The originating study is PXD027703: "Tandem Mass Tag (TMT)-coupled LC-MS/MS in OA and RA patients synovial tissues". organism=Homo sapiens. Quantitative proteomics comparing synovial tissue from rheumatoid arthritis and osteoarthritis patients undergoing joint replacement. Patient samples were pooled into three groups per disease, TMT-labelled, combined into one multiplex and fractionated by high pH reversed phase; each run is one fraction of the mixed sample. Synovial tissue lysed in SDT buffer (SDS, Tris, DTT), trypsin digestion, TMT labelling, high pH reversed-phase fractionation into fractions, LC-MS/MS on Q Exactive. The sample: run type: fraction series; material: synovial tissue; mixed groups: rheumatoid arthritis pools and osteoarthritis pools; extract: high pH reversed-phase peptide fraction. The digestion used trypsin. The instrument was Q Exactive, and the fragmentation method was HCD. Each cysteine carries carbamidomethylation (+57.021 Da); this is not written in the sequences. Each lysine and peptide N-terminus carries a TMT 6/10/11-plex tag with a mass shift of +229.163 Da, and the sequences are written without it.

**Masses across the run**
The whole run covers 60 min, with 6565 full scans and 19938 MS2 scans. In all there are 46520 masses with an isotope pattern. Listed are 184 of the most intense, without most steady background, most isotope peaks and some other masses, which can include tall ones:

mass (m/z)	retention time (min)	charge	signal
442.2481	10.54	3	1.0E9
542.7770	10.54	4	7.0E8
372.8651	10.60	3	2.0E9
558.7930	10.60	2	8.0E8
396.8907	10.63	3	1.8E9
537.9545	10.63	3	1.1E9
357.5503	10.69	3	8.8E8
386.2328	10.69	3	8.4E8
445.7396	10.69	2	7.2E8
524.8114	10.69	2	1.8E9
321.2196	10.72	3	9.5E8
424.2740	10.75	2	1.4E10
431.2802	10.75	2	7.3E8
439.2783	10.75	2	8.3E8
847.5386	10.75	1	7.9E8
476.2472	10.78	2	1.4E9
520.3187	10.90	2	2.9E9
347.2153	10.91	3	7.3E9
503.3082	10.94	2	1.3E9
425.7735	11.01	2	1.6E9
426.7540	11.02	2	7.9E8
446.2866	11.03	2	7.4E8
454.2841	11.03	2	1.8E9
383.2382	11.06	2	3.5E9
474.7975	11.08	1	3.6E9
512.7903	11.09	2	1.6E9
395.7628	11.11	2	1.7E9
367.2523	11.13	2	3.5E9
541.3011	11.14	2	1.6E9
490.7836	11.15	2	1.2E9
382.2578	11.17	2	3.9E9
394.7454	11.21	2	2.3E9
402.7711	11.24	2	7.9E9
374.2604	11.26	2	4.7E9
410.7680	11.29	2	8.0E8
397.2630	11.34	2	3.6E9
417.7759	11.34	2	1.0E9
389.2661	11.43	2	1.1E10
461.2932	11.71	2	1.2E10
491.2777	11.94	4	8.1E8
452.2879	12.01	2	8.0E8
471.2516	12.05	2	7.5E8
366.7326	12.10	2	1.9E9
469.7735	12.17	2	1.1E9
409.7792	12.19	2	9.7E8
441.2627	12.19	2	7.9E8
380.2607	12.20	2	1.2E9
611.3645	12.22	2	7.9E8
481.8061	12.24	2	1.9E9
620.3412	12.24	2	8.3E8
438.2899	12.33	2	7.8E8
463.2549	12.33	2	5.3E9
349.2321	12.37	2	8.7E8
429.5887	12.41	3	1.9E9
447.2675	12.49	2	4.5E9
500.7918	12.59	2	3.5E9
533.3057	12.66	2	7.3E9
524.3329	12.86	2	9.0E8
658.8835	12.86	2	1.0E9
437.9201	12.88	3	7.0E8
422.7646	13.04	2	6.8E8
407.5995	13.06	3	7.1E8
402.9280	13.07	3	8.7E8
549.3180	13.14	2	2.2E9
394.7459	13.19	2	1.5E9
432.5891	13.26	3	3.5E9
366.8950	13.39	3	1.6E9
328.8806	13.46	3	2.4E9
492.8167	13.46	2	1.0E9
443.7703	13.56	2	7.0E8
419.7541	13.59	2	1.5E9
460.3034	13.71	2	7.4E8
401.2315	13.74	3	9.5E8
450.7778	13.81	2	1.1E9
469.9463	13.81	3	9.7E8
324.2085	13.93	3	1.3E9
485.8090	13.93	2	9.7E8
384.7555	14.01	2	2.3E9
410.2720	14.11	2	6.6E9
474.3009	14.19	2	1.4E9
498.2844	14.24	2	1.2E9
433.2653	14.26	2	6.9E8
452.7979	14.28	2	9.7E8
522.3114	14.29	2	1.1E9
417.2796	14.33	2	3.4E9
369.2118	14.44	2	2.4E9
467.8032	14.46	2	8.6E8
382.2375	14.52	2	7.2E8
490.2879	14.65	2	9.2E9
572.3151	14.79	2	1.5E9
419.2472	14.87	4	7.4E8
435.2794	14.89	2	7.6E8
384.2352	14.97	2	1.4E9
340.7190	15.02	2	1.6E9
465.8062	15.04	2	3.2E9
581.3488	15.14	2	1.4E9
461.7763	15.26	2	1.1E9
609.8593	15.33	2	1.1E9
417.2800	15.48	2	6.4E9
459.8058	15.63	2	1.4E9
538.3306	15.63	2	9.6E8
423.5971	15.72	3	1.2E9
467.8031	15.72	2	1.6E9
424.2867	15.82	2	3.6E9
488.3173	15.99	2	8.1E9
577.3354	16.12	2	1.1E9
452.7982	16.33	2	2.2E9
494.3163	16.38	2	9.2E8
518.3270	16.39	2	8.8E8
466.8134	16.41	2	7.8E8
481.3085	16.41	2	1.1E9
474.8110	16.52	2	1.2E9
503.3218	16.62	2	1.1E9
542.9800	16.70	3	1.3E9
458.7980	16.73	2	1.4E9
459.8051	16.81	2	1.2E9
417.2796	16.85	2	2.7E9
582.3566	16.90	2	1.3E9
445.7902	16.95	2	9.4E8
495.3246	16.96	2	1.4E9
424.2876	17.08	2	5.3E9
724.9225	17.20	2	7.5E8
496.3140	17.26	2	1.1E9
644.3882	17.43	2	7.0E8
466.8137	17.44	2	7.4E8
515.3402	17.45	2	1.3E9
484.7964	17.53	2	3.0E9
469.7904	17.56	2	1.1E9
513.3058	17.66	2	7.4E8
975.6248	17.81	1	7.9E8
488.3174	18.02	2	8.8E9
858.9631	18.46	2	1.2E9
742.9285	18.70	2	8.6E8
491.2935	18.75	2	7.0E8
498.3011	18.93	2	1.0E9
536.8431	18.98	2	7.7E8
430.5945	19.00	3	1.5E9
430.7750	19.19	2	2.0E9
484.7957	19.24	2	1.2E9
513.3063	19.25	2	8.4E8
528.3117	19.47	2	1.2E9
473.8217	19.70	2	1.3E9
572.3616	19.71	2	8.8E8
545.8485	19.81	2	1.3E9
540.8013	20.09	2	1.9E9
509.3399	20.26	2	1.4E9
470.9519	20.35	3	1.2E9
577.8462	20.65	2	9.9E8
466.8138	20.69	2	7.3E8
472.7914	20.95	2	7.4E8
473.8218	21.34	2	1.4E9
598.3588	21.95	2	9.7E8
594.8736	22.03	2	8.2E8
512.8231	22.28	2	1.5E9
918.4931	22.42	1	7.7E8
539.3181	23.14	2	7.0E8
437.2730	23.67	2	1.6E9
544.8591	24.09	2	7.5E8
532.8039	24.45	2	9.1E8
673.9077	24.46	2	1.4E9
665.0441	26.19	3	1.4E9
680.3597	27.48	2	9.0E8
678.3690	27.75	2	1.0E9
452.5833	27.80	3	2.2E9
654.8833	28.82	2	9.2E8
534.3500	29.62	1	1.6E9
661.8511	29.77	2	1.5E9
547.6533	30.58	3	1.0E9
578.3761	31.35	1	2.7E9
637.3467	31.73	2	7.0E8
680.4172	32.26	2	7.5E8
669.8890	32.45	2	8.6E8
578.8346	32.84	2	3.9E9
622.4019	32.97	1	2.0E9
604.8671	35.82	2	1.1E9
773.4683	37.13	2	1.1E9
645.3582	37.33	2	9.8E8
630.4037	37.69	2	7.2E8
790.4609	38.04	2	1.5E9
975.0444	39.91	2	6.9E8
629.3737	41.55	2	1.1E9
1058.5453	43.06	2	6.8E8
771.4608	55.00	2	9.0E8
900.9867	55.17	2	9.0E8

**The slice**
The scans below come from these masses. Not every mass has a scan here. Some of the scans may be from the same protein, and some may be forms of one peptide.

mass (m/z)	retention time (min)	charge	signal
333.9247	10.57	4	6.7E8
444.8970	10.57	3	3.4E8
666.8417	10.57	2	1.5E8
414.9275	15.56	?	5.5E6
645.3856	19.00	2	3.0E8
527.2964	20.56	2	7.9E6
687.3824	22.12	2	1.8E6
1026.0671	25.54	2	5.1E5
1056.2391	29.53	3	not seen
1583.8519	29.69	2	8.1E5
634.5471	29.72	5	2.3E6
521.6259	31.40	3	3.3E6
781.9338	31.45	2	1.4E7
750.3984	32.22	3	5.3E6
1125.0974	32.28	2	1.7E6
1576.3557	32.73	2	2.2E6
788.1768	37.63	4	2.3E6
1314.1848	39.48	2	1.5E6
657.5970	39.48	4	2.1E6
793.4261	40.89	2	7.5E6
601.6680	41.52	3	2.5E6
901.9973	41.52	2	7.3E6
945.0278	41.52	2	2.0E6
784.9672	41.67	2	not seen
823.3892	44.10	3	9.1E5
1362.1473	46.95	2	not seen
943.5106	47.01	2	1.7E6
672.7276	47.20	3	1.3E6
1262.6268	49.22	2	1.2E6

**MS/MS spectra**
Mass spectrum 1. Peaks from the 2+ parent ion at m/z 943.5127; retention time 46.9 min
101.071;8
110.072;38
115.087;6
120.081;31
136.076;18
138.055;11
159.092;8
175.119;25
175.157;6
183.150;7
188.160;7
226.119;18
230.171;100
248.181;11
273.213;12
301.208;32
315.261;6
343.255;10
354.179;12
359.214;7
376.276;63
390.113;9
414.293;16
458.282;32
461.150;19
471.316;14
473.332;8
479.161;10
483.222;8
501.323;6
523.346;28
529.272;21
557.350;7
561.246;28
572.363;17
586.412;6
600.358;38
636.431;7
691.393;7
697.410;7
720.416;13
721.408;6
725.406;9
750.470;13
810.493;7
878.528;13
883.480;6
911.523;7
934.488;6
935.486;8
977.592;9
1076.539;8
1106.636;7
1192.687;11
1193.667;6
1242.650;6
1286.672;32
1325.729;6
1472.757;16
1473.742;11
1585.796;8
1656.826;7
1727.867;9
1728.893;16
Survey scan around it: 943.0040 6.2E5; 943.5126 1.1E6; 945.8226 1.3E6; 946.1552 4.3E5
Interpreted peaks: 175.119: y1 | 529.272: y5 | 1076.539: y10 | 1286.672: y12 | 1472.757: y14 | 1585.796: y15 | 301.208: b1 | 414.293: b2 | 471.316: b3 | 600.358: b4 | 697.410: b5 | 810.493: b6 | 273.213: a1 | 572.363: a4 | 226.119: int(GPA) | 120.081: imm(F) | 230.171: cleaved tag
Putative peptide: ALGEPITLFGEGPAER
P(correct): 99%

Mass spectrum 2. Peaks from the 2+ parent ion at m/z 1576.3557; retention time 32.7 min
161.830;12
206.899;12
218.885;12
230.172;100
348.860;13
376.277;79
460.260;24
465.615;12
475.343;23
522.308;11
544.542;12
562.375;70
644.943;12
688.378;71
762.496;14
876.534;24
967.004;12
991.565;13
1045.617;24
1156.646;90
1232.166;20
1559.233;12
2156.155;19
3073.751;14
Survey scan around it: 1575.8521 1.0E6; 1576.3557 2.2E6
Interpreted peaks: 376.277: y1 | 475.343: y2 | 562.375: y3 | 762.496: y5 | 876.534: y6 | 991.565: y7 | 460.260: b2 | 688.378: b4 | 1045.617: b5 | 230.172: cleaved tag
Putative peptide: TEIDKPSQMQVTDVQDNSISVK isolated at M+2
P(correct): 30%
Other candidates: TEIDKPSQMQ(deam)VTDVQDNSISVK isolated at M+1 30%; TEIDKPSQ(deam)MQVTDVQDNSISVK isolated at M+1 25%; TEIDKPSQMQVTDVQ(deam)DNSISVK isolated at M+1 5%
Deamidation and a 13C precursor both add about 1 Da.

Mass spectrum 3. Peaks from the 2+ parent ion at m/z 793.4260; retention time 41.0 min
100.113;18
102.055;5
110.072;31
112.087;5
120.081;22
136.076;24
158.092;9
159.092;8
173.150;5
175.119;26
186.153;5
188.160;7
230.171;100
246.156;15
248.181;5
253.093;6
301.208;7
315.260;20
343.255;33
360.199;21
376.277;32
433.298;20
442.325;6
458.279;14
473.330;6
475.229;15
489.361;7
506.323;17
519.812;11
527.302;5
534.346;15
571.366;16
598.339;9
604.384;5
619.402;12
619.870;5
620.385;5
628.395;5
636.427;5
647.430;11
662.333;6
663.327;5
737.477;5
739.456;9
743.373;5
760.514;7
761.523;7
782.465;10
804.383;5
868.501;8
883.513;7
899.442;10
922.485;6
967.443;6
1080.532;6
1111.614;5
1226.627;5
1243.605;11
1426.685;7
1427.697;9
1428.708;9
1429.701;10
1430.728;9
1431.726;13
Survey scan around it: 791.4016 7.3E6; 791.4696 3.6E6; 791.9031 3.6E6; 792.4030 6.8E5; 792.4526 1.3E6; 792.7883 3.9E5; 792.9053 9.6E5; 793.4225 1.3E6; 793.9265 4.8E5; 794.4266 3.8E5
Interpreted peaks: 175.119: y1 | 246.156: y2 | 360.199: y3 | 475.229: y4 | 804.383: y7 | 967.443: y8 | 1080.532: y9 | 1243.605: y10 | 343.255: b1 | 506.323: b2 | 619.402: b3 | 782.465: b4 | 883.513: b5 | 1111.614: b7 | 158.092: y1-NH3 | 315.260: a1 | 112.087: imm(R-NH3) | 136.076: imm(Y) | 230.171: cleaved tag
Putative peptide: IYLYTLN(deam)DNAR
P(correct): 98%

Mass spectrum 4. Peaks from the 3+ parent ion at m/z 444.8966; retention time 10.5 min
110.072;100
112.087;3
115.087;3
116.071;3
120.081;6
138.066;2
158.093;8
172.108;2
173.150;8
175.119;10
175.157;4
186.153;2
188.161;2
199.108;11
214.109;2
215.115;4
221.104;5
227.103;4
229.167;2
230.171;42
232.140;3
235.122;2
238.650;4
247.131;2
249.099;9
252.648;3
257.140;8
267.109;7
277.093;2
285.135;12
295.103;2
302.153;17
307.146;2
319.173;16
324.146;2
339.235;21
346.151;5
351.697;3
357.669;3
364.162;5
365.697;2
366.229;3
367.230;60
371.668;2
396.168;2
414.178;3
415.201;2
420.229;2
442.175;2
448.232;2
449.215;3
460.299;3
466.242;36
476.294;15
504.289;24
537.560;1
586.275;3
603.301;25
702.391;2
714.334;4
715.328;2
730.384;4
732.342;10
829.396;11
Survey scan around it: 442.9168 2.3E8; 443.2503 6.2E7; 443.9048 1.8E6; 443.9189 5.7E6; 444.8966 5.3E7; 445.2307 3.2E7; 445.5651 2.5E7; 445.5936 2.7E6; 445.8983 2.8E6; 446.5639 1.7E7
Interpreted peaks: 175.119: y1 | 232.140: y2 | 319.173: y3 | 466.242: y4 | 603.301: y5 | 302.153: y5^2 | 732.342: y6 | 829.396: y7 | 415.201: y7^2 | 367.230: b1 | 504.289: b2 | 252.648: b2^2 | 730.384: b4 | 365.697: b4^2 | 158.093: y1-NH3 | 215.115: y2-NH3 | 448.232: y4-H2O | 449.215: y4-NH3 | 586.275: y5-NH3 | 714.334: y6-H2O | 357.669: y6-H2O^2 | 339.235: a1 | 476.294: a2 | 702.391: a4 | 199.108: int(PE-CO) | 227.103: int(PE) | 249.099: int(EH-H2O) | 257.140: int(HF-CO) | 267.109: int(EH) | 285.135: int(HF) | 346.151: int(HPE-H2O) | 364.162: int(HPE) | 396.168: int(EHF-H2O) | 414.178: int(EHF) | 110.072: imm(H) | 112.087: imm(R-NH3) | 120.081: imm(F) | 230.171: cleaved tag
Putative peptide: HHPEHFSGR
P(correct): 99%

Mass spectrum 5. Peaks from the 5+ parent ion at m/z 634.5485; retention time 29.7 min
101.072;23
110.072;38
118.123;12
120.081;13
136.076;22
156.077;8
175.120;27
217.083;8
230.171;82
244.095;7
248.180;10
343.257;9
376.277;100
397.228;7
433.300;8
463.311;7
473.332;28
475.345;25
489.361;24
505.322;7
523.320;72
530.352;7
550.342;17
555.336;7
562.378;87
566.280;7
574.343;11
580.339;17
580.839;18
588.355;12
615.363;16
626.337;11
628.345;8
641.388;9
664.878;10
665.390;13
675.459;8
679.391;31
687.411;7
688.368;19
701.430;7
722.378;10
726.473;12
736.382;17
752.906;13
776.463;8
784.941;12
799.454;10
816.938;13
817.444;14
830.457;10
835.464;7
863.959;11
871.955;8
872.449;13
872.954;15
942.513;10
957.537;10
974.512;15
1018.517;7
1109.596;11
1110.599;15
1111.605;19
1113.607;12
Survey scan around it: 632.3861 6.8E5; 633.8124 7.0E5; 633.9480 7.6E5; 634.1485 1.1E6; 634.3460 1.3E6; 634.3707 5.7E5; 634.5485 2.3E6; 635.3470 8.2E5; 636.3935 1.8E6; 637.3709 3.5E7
Interpreted peaks: 376.277: y1 | 475.345: y2 | 562.378: y3 | 675.459: y4 | 688.368: b4 | 523.320: b5^2 | 615.363: b7^2 | 679.391: b8^2 | 752.906: b9^2 | 816.938: b10^2 | 974.512: b13^2 | 555.336: b3-H2O | 101.072: imm(Q) | 230.171: cleaved tag | 817.444: b10^2+i
Putative peptide: TEIDKPSQM(ox)QVTDVQDNSISVK isolated at M+3
P(correct): 95%

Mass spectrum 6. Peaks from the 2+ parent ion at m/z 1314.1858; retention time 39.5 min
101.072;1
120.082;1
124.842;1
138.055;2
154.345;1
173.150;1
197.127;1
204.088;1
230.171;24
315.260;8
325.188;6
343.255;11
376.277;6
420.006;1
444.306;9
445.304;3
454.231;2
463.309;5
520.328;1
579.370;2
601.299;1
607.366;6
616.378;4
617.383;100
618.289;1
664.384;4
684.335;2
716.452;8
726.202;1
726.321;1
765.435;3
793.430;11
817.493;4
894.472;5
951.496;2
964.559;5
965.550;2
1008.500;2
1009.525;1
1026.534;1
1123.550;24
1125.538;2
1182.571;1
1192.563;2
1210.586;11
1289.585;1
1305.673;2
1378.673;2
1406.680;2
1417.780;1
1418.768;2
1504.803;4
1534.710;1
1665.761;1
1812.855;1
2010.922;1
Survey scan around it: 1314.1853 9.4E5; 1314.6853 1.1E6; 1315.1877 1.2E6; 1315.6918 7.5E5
Interpreted peaks: 376.277: y1 | 463.309: y2 | 520.328: y3 | 617.383: y4 | 716.452: y5 | 817.493: y6 | 964.559: y7 | 1417.780: y11 | 1504.803: y12 | 343.255: b1 | 444.306: b2 | 607.366: b3 | 664.384: b4 | 793.430: b5 | 894.472: b6 | 951.496: b7 | 1123.550: b9 | 1210.586: b10 | 1406.680: b12 | 445.304: y2-H2O | 1192.563: b10-H2O | 315.260: a1 | 579.370: a3 | 765.435: a5 | 1305.673: parent-NH3^2 | 197.127: int(PV) | 325.188: int(PVQ) | 454.231: int(PVQE) | 601.299: int(PVQEF) | 101.072: imm(Q) | 120.082: imm(F) | 230.171: cleaved tag
Putative peptide: ITYGETGGN(deam)SPVQEFTVPGSK
P(correct): 98%

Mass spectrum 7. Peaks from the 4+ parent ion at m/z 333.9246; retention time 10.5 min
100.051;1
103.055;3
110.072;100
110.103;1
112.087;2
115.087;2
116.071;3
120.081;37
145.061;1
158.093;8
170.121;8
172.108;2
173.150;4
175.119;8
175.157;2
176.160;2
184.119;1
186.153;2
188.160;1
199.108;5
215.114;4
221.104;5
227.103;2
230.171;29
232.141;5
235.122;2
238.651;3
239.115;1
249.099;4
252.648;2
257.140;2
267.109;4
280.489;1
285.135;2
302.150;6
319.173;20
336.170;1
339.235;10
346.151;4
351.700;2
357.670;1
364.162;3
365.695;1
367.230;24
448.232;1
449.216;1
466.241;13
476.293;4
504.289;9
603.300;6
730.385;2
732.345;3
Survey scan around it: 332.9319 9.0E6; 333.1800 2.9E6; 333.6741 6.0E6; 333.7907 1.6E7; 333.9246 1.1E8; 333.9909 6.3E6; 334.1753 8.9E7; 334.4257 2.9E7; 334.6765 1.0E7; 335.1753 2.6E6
Same neutral mass as scan 4, at another charge and at about the same time. Recurring here: that scan's b4^2, y1, y2, y3, y4, y5, y5^2 and y6.
Interpreted peaks: 175.119: y1 | 232.141: y2 | 319.173: y3 | 466.241: y4 | 603.300: y5 | 302.150: y5^2 | 732.345: y6 | 367.230: b1 | 184.119: b1^2 | 504.289: b2 | 252.648: b2^2 | 730.385: b4 | 365.695: b4^2 | 158.093: y1-NH3 | 215.114: y2-NH3 | 448.232: y4-H2O | 449.216: y4-NH3 | 357.670: y6-H2O^2 | 339.235: a1 | 476.293: a2 | 145.061: int(SG) | 199.108: int(PE-CO) | 227.103: int(PE) | 239.115: int(EH-CO) | 249.099: int(EH-H2O) | 257.140: int(HF-CO) | 267.109: int(EH) | 285.135: int(HF) | 346.151: int(HPE-H2O) | 364.162: int(HPE) | 110.072: imm(H) | 112.087: imm(R-NH3) | 120.081: imm(F) | 230.171: cleaved tag
Putative peptide: HHPEHFSGR
P(correct): 99%

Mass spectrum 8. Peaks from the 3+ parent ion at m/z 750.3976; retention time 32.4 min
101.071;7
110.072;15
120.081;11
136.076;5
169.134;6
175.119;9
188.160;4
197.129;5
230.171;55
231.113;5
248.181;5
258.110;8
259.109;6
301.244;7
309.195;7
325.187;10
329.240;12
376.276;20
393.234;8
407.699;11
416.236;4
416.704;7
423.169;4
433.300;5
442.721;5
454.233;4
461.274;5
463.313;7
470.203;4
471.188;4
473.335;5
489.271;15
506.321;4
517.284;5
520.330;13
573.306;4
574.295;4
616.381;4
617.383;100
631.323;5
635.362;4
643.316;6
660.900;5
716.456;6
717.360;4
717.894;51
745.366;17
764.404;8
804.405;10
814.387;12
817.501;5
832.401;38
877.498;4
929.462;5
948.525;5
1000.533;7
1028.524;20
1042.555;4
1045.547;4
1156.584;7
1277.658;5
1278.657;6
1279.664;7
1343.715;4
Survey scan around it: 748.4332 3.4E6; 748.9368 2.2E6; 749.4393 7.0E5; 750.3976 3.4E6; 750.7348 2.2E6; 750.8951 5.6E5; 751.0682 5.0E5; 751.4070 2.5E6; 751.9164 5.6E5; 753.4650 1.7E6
Compared with scan 6, this peptide measures about 378.19 Da lighter. Shared peaks include scan 6's y1, y2, y3, y4, y5 and y6. Shifted by that mass: that scan's b9 to 745.366 (b6 here), b10 to 832.401 (b7 here).
Interpreted peaks: 376.276: y1 | 463.313: y2 | 520.330: y3 | 617.383: y4 | 309.195: y4^2 | 716.456: y5 | 817.501: y6 | 416.236: b2 | 517.284: b3 | 631.323: b5 | 745.366: b6 | 832.401: b7 | 929.462: b8 | 1028.524: b9 | 1156.584: b10 | 814.387: b7-H2O | 804.405: a7 | 1000.533: a9 | 169.134: int(PV-CO) | 197.129: int(PV) | 258.110: int(QE) | 325.187: int(PVQ) | 454.233: int(PVQE) | 101.071: imm(Q) | 120.081: imm(F) | 230.171: cleaved tag
Putative peptide: GETGGNSPVQEFTVPGSK
P(correct): 99%

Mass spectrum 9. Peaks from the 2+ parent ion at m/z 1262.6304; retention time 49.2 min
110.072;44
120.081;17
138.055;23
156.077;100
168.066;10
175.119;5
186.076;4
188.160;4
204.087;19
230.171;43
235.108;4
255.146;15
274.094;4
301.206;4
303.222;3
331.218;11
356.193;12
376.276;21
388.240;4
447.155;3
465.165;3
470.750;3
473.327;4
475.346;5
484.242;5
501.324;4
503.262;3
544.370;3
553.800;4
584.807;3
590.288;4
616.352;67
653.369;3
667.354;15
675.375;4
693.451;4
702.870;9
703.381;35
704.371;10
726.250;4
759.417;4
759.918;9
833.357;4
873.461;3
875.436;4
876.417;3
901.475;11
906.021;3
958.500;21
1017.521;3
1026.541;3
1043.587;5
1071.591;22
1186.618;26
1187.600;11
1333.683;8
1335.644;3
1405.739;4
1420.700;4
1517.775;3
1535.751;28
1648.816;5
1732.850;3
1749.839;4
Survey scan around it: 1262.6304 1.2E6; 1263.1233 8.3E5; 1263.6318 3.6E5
Interpreted peaks: 156.077: y1 | 255.146: y2 | 356.193: y3 | 503.262: y4 | 590.288: y5 | 876.417: y8 | 331.218: b1 | 388.240: b2 | 501.324: b3 | 616.352: b4 | 703.381: b5 | 901.475: b7 | 958.500: b8 | 1071.591: b9 | 1186.618: b10 | 1333.683: b11 | 1420.700: b12 | 1535.751: b13 | 1648.816: b14 | 303.222: a1 | 473.327: a3 | 1043.587: a9 | 235.108: int(FS) | 465.165: int(DFSD) | 484.242: int(PTGID) | 110.072: imm(H) | 120.081: imm(F) | 230.171: cleaved tag
Putative peptide: TGLDSPTGIDFSDITANSFTVH
P(correct): 99%

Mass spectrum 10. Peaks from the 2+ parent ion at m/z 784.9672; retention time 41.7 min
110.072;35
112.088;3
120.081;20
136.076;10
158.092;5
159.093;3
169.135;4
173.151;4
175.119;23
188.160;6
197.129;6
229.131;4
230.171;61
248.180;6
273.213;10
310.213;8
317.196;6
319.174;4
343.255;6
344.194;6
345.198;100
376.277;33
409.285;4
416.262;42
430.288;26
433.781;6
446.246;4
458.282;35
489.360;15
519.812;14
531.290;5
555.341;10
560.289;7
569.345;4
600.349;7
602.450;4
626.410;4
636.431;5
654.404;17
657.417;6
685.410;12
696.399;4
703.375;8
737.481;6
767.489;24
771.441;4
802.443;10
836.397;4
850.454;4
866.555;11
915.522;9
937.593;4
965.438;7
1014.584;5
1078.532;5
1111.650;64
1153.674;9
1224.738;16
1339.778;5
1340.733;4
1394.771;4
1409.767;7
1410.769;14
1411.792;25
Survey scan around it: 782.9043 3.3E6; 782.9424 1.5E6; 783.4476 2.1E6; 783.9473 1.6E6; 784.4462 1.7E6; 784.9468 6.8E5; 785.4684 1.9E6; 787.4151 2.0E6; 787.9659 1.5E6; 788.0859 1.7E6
Interpreted peaks: 175.119: y1 | 317.196: y3 | 416.262: y4 | 531.290: y5 | 703.375: y7 | 802.443: y8 | 915.522: y9 | 1111.650: y11 | 1224.738: y12 | 345.198: b1 | 458.282: b2 | 654.404: b4 | 767.489: b5 | 866.555: b6 | 937.593: b7 | 1153.674: b9 | 158.092: y1-NH3 | 229.131: y2-NH3 | 430.288: a2 | 626.410: a4 | 169.135: int(PV-CO) | 197.129: int(PV) | 310.213: int(IPV) | 409.285: int(PVLV) | 112.088: imm(R-NH3) | 230.171: cleaved tag
Putative peptide: DIPVLVATDVAAR
P(correct): 99%

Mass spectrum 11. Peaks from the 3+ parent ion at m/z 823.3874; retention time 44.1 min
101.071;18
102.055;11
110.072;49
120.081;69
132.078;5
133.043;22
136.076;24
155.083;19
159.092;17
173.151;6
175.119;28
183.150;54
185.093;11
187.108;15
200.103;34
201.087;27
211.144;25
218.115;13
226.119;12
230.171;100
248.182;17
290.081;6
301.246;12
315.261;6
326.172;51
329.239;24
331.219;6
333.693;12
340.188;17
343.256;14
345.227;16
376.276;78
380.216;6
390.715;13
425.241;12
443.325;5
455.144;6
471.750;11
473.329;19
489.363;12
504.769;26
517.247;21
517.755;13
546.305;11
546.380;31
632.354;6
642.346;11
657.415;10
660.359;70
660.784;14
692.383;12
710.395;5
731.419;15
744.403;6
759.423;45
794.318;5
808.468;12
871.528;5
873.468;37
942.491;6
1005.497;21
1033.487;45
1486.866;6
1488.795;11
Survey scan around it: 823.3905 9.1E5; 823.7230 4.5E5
Interpreted peaks: 218.115: y2 | 642.346: y6 | 331.219: b1 | 546.305: b3 | 660.359: b4 | 759.423: b5 | 873.468: b6 | 1033.487: b7 | 200.103: y2-H2O | 201.087: y2-NH3 | 632.354: a4 | 1005.497: a7 | 326.172: int(PLD) | 340.188: int(PIE) | 425.241: int(PLDV) | 455.144: int(CFM(ox)) | 101.071: imm(Q) | 102.055: imm(E) | 120.081: imm(F) | 133.043: imm(C(cam)) | 230.171: cleaved tag
Putative peptide: TNTNVNCPIECFM(ox)PLDVQA
P(correct): 50%
Other candidates: TNTNVNCP(ox)IECFMPLDVQA 20%; TNTNVNCPIECFMP(ox)LDVQA 15%
The fragments leave the site open.

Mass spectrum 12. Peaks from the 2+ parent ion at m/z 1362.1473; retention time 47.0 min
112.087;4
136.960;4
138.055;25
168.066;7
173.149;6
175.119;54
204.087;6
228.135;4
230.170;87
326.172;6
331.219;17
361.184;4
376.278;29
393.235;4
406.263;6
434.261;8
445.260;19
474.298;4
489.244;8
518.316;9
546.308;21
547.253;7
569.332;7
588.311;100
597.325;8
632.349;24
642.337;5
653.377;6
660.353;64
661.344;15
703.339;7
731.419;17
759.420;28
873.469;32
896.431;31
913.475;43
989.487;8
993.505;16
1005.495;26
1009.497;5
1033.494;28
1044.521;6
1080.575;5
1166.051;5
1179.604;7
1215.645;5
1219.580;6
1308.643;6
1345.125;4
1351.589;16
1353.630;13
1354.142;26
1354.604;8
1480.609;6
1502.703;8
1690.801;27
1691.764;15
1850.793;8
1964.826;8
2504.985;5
Interpreted peaks: 175.119: y1 | 361.184: y3 | 489.244: y4 | 588.311: y5 | 703.339: y6 | 913.475: y8 | 1044.521: y9 | 1690.801: y14 | 331.219: b1 | 445.260: b2 | 546.308: b3 | 660.353: b4 | 759.420: b5 | 873.469: b6 | 1033.494: b7 | 642.337: b4-H2O | 518.316: a3 | 1005.495: a7 | 1353.630: parent-NH3^2 | 228.135: int(VQ) | 326.172: int(PLD) | 112.087: imm(R-NH3) | 230.170: cleaved tag | 1354.142: parent-NH3^2+i
Putative peptide: TNTNVNCPIECFMPLDVQADR
P(correct): 99%

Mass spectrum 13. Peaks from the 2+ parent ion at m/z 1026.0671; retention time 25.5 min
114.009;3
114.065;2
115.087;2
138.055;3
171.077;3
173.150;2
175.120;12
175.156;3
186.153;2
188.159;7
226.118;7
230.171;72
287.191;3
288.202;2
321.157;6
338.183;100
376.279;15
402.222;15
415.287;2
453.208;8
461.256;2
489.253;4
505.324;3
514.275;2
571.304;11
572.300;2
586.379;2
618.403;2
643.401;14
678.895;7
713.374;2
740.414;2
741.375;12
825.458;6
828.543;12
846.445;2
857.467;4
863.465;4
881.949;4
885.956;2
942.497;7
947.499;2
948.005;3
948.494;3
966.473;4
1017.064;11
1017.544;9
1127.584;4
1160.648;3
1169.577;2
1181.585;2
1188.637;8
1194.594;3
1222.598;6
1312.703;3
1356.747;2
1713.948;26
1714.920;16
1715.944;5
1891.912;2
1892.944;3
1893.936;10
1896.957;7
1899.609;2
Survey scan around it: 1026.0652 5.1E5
Interpreted peaks: 175.120: y1 | 338.183: y2 | 453.208: y3 | 863.465: y7 | 825.458: y13^2 | 287.191: b1 | 402.222: b2 | 489.253: b3 | 1713.948: b13 | 857.467: b13^2 | 321.157: y2-NH3 | 846.445: y7-NH3 | 461.256: a3 | 1017.064: parent-H2O^2 | 1017.544: parent-NH3^2 | 230.171: cleaved tag
Putative peptide: GDSPASSKPISIN(deam)YR
P(correct): 99%

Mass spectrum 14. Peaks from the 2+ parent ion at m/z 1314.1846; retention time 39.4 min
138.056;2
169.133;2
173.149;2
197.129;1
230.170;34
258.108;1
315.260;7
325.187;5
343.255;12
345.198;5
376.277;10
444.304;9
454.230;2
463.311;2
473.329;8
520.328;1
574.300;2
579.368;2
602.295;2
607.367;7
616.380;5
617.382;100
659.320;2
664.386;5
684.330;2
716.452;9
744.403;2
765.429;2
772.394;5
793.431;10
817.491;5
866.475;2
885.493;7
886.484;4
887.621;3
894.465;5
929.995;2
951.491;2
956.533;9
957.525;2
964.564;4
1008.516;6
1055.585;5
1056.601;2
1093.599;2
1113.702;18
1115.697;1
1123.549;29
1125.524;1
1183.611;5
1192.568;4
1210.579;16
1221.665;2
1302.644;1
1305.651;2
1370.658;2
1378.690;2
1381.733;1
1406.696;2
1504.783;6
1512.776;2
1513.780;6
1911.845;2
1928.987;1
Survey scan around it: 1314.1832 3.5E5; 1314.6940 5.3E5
Same precursor as scan 6 and at about the same time. Recurring here: that scan's b12, y1, y2, y3, y4, y5, y6 and y7.
Interpreted peaks: 376.277: y1 | 463.311: y2 | 520.328: y3 | 617.382: y4 | 716.452: y5 | 817.491: y6 | 964.564: y7 | 1093.599: y8 | 1221.665: y9 | 343.255: b1 | 444.304: b2 | 607.367: b3 | 664.386: b4 | 793.431: b5 | 894.465: b6 | 951.491: b7 | 1008.516: b8 | 1123.549: b9 | 1210.579: b10 | 1406.696: b12 | 744.403: y12-NH3^2 | 1192.568: b10-H2O | 315.260: a1 | 579.368: a3 | 765.429: a5 | 1305.651: parent-NH3^2 | 169.133: int(PV-CO) | 197.129: int(PV) | 258.108: int(QE) | 325.187: int(PVQ) | 454.230: int(PVQE) | 230.170: cleaved tag
Putative peptide: ITYGETGGN(deam)SPVQEFTVPGSK
P(correct): 99%

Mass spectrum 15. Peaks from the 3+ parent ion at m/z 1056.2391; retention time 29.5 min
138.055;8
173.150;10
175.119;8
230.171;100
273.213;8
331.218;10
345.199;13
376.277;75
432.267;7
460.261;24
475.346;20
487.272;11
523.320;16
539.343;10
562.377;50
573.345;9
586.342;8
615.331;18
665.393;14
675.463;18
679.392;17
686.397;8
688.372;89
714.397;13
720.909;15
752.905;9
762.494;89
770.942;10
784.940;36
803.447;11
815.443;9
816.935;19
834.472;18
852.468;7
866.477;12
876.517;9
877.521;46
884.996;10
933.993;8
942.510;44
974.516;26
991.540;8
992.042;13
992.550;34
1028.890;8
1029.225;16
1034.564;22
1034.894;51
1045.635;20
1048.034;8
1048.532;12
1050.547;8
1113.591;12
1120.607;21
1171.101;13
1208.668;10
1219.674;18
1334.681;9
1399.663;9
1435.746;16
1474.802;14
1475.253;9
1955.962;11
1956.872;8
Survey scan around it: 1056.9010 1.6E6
Interpreted peaks: 376.277: y1 | 475.346: y2 | 562.377: y3 | 675.463: y4 | 762.494: y5 | 877.521: y6 | 992.550: y7 | 1120.607: y8 | 1219.674: y9 | 1435.746: y11 | 331.218: b1 | 460.261: b2 | 573.345: b3 | 688.372: b4 | 1045.635: b5 | 523.320: b5^2 | 679.392: b8^2 | 752.905: b9^2 | 816.935: b10^2 | 866.477: b11^2 | 974.516: b13^2 | 432.267: a2 | 1034.894: parent-CH4SO^3 | 1050.547: parent-NH3^3 | 230.171: cleaved tag
Putative peptide: TEIDKPSQM(ox)QVTDVQDN(deam)SISVK
P(correct): 90%

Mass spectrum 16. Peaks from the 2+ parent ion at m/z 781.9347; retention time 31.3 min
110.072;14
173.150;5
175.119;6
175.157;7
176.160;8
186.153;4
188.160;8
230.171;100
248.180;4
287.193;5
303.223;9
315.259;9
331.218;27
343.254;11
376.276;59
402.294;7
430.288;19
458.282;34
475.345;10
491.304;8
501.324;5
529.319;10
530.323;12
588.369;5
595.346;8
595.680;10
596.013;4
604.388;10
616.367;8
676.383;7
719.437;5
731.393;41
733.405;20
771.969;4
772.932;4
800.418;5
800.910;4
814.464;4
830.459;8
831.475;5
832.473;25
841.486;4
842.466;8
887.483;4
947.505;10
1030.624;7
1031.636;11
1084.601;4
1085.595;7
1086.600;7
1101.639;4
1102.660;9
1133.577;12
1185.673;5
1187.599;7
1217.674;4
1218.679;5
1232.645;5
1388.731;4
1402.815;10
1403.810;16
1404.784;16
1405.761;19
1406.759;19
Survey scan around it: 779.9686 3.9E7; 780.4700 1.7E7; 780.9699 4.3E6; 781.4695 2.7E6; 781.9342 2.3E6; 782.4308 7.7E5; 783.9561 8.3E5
Interpreted peaks: 376.276: y1 | 491.304: y2 | 676.383: y4 | 733.405: y5 | 832.473: y6 | 947.505: y7 | 1133.577: y8 | 1232.645: y9 | 331.218: b1 | 430.288: b2 | 616.367: b3 | 731.393: b4 | 830.459: b5 | 887.483: b6 | 1187.599: b9 | 814.464: y6-H2O | 303.223: a1 | 402.294: a2 | 588.369: a3 | 772.932: parent-H2O^2 | 230.171: cleaved tag
Putative peptide: TVWDVGGQDK
P(correct): 99%

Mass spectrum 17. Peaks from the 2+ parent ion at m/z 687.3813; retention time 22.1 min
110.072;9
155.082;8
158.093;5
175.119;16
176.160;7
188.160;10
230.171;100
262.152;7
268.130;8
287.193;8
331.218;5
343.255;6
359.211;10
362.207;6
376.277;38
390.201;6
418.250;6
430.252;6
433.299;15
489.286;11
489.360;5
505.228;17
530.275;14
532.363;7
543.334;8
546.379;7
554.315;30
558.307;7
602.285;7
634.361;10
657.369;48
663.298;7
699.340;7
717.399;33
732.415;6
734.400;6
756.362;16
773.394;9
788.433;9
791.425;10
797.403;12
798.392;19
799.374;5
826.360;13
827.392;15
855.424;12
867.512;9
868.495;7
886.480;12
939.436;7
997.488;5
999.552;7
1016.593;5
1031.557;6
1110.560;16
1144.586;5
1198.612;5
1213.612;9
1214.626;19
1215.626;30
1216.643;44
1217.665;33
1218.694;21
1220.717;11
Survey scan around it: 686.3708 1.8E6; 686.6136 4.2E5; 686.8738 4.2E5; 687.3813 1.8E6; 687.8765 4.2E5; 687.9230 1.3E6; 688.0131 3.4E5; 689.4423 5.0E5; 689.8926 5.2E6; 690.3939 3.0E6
Interpreted peaks: 175.119: y1 | 657.369: y6 | 418.250: b2 | 489.286: b3 | 717.399: b5 | 788.433: b6 | 158.093: y1-NH3 | 230.171: cleaved tag
Putative peptide: STAIDAPSNLR
P(correct): 60%
Other candidates: something else 40%

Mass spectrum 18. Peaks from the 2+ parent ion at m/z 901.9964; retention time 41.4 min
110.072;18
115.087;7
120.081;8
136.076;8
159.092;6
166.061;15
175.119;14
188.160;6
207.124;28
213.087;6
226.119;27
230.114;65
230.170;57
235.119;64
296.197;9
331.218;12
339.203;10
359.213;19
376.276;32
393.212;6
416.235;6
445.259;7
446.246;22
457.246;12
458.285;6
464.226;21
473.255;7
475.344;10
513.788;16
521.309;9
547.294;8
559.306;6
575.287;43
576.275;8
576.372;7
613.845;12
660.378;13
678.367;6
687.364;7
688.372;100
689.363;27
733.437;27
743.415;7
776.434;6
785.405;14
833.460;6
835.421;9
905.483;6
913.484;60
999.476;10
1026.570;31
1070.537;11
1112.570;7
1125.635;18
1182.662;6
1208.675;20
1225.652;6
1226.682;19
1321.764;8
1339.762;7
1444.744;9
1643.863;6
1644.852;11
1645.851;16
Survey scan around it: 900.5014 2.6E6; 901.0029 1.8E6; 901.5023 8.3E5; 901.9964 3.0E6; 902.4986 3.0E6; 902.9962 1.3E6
Interpreted peaks: 230.114: y2 | 464.226: y4 | 331.218: b1 | 446.246: b2 | 575.287: b3 | 688.372: b4 | 913.484: b6 | 1026.570: b7 | 1125.635: b8 | 1226.682: b9 | 1339.762: b10 | 213.087: y2-NH3 | 1208.675: b9-H2O | 1321.764: b10-H2O | 547.294: a3 | 660.378: a4 | 207.124: int(PH-CO) | 226.119: int(PQ) | 235.119: int(PH) | 339.203: int(LPQ) | 445.259: int(LPHP) | 110.072: imm(H) | 230.170: cleaved tag
Putative peptide: TDELPQLVTLPHPN
P(correct): 99%

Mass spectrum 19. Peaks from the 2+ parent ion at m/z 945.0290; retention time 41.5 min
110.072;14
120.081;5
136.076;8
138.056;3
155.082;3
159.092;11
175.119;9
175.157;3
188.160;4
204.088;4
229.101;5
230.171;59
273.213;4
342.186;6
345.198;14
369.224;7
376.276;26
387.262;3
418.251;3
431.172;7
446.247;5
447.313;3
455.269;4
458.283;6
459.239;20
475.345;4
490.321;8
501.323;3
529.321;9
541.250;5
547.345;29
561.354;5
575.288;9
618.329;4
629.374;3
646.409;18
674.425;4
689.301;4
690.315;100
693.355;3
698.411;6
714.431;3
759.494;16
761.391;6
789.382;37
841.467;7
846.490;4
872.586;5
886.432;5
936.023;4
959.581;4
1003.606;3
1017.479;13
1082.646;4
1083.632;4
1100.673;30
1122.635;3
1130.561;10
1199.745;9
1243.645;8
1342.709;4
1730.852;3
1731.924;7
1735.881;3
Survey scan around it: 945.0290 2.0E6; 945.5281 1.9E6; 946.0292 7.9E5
Interpreted peaks: 376.276: y1 | 490.321: y2 | 547.345: y3 | 646.409: y4 | 759.494: y5 | 872.586: y6 | 1100.673: y8 | 1199.745: y9 | 345.198: b1 | 446.247: b2 | 575.288: b3 | 690.315: b4 | 789.382: b5 | 886.432: b6 | 1017.479: b7 | 1130.561: b8 | 1243.645: b9 | 1342.709: b10 | 418.251: a2 | 761.391: a5 | 936.023: parent-H2O^2 | 229.101: int(PM) | 342.186: int(PMI) | 455.269: int(PMIL) | 230.171: cleaved tag
Putative peptide: DTEDVPMILVGNK
P(correct): 99%

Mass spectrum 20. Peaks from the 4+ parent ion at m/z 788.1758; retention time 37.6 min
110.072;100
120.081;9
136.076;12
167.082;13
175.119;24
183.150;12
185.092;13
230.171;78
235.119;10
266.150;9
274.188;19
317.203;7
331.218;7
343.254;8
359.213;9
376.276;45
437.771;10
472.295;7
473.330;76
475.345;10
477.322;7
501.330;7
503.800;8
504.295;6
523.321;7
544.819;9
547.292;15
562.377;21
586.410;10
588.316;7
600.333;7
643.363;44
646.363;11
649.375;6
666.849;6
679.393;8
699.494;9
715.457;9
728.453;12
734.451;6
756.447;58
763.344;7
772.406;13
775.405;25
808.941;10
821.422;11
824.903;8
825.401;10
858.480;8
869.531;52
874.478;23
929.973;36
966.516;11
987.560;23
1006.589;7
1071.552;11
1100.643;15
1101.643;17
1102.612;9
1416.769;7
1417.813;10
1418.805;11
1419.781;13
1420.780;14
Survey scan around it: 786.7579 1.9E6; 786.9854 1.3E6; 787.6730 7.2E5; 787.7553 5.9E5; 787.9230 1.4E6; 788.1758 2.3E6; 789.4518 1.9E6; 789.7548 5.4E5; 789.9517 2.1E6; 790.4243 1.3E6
Compared with scan 15, this peptide measures about 17.02 Da lighter. Shared peaks include scan 15's b1, b5^2, b8^2, y1, y2 and y3.
Interpreted peaks: 376.276: y1 | 475.345: y2 | 562.377: y3 | 331.218: b1 | 523.321: b5^2 | 679.393: b8^2 | 808.941: b10^2 | 858.480: b11^2 | 966.516: b13^2 | 230.171: cleaved tag
Putative peptide: TEIDKPSQMQVTDVQDNSISVK
P(correct): 90%
Likely also present: STEVEVLLPK/2 at m/z 786.99, with 473.330: y2 | 547.292: b3 | 586.410: y3 | 646.363: b4 | 699.494: y4 | 775.405: b5 | 874.478: b6 | 987.560: b7 | 1100.643: b8

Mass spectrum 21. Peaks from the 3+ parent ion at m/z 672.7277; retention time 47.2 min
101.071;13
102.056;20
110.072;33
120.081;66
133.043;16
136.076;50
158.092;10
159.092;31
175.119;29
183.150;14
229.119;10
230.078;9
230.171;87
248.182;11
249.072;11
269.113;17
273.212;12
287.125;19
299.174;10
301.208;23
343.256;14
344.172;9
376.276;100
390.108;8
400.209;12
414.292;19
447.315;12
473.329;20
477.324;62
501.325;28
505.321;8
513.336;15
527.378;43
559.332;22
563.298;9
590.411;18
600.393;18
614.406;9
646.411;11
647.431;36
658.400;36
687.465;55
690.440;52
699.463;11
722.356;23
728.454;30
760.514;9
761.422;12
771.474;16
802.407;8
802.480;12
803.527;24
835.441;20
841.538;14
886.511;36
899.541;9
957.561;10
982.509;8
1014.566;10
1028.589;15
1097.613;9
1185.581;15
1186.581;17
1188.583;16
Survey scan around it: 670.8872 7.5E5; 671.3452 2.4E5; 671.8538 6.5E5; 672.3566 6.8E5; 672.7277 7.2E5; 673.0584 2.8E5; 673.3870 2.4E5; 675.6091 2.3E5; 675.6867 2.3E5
Interpreted peaks: 376.276: y1 | 477.324: y2 | 590.411: y3 | 687.465: y4 | 802.480: y5 | 343.256: b1 | 559.332: b3 | 658.400: b4 | 771.474: b5 | 886.511: b6 | 957.561: b7 | 1014.566: b8 | 1097.613: b9-H2O | 102.056: imm(E) | 230.171: cleaved tag
Putative peptide: ISEVLDAGTVDPLTK
P(correct): 99%

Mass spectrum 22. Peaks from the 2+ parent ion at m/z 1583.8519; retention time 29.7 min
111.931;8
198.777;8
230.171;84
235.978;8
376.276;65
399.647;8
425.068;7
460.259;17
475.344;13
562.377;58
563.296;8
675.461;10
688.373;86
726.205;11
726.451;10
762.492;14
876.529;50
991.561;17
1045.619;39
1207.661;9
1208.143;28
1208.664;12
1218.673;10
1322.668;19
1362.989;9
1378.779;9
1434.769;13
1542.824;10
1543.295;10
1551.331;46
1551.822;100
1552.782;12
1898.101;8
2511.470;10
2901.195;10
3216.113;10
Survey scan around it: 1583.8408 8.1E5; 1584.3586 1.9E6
Interpreted peaks: 376.276: y1 | 475.344: y2 | 562.377: y3 | 675.461: y4 | 762.492: y5 | 876.529: y6 | 991.561: y7 | 1434.769: y11 | 460.259: b2 | 688.373: b4 | 1045.619: b5 | 230.171: cleaved tag
Putative peptide: TEIDKPSQM(ox)QVTDVQDNSISVK isolated at M+1
P(correct): 75%
Other candidates: TEIDKP(ox)SQMQVTDVQDNSISVK isolated at M+1 20%
The fragments leave the site open.

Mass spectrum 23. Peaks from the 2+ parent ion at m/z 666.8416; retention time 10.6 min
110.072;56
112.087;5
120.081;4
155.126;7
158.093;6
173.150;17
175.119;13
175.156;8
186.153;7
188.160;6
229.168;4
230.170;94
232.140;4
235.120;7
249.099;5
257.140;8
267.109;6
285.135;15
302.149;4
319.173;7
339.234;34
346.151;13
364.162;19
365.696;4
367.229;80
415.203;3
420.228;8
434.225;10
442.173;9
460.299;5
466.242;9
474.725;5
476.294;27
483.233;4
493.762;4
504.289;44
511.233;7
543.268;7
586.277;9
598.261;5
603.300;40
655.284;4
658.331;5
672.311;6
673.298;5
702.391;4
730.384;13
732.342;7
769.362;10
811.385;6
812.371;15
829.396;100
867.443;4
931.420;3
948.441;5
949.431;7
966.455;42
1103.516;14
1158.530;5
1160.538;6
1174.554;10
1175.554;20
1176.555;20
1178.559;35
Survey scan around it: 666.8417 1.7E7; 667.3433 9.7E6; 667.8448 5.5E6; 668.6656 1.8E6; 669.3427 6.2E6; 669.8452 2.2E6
The same neutral mass as scan 7, in a different charge state and at about the same time. Shared peaks include scan 7's b4, b4^2, y1, y2, y3, y4, y5 and y6.
Interpreted peaks: 175.119: y1 | 232.140: y2 | 319.173: y3 | 466.242: y4 | 603.300: y5 | 732.342: y6 | 829.396: y7 | 415.203: y7^2 | 966.455: y8 | 367.229: b1 | 504.289: b2 | 730.384: b4 | 365.696: b4^2 | 867.443: b5 | 434.225: b5^2 | 158.093: y1-NH3 | 586.277: y5-NH3 | 811.385: y7-H2O | 812.371: y7-NH3 | 948.441: y8-H2O | 949.431: y8-NH3 | 474.725: y8-H2O^2 | 339.234: a1 | 476.294: a2 | 702.391: a4 | 658.331: parent-NH3^2 | 235.120: int(HP) | 249.099: int(EH-H2O) | 257.140: int(HF-CO) | 267.109: int(EH) | 285.135: int(HF) | 346.151: int(HPE-H2O) | 364.162: int(HPE) | 511.233: int(PEHF) | 598.261: int(PEHFS) | 655.284: int(PEHFSG) | 110.072: imm(H) | 112.087: imm(R-NH3) | 120.081: imm(F) | 230.170: cleaved tag
Putative peptide: HHPEHFSGR
P(correct): 99%

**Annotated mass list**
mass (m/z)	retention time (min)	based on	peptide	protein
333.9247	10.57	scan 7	HHPEHFSGR	FN1
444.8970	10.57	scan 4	HHPEHFSGR	FN1
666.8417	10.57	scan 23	HHPEHFSGR	FN1
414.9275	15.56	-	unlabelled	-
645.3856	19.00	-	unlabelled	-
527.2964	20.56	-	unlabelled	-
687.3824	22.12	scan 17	STAIDAPSNLR (uncertain)	FN1, if the peptide is right
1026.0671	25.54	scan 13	GDSPASSKPISIN(deam)YR	FN1
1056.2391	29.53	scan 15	TEIDKPSQM(ox)QVTDVQDN(deam)SISVK	FN1
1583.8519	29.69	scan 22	TEIDKPSQM(ox)QVTDVQDNSISVK isolated at M+1 (site uncertain)	FN1
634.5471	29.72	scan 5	TEIDKPSQM(ox)QVTDVQDNSISVK isolated at M+3	FN1
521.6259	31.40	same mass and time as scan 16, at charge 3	TVWDVGGQDK	ARF1 (or a close relative)
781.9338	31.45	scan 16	TVWDVGGQDK	ARF1 (or a close relative)
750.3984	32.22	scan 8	GETGGNSPVQEFTVPGSK	FN1
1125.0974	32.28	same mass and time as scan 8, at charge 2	GETGGNSPVQEFTVPGSK	FN1
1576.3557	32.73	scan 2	TEIDKPSQMQVTDVQDNSISVK isolated at M+2 (uncertain)	FN1
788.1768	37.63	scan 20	TEIDKPSQMQVTDVQDNSISVK	FN1
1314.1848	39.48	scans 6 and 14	ITYGETGGN(deam)SPVQEFTVPGSK	FN1
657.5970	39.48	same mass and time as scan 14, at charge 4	ITYGETGGN(deam)SPVQEFTVPGSK	FN1
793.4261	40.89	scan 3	IYLYTLN(deam)DNAR	FN1
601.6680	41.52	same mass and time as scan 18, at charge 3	TDELPQLVTLPHPN	FN1
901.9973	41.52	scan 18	TDELPQLVTLPHPN	FN1
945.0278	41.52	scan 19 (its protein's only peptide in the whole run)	DTEDVPMILVGNK	RAP1A (rests on one peptide)
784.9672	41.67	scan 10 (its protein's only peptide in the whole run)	DIPVLVATDVAAR	DDX42 (rests on one peptide)
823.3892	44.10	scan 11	TNTNVNCPIECFM(ox)PLDVQA (site uncertain)	FN1
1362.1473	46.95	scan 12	TNTNVNCPIECFMPLDVQADR	FN1
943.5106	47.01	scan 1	ALGEPITLFGEGPAER	PRPF4
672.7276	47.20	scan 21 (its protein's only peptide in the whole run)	ISEVLDAGTVDPLTK	SERPINB8 (rests on one peptide)
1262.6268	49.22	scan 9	TGLDSPTGIDFSDITANSFTVH	FN1

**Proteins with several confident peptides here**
- Scans 2, 3, 4, 5, 6, 7, 8, 9, 11, 12, 13, 14, 15, 18, 20, 22 and 23: 10 peptides of Fibronectin (FN1, P02751). These scans cover residues 1447-1468, 1483-1491, 1571-1591, 1616-1652, 1972-1982, 2082-2095 and 2452-2472 of its 2477 residues. Scan 17 may belong here too.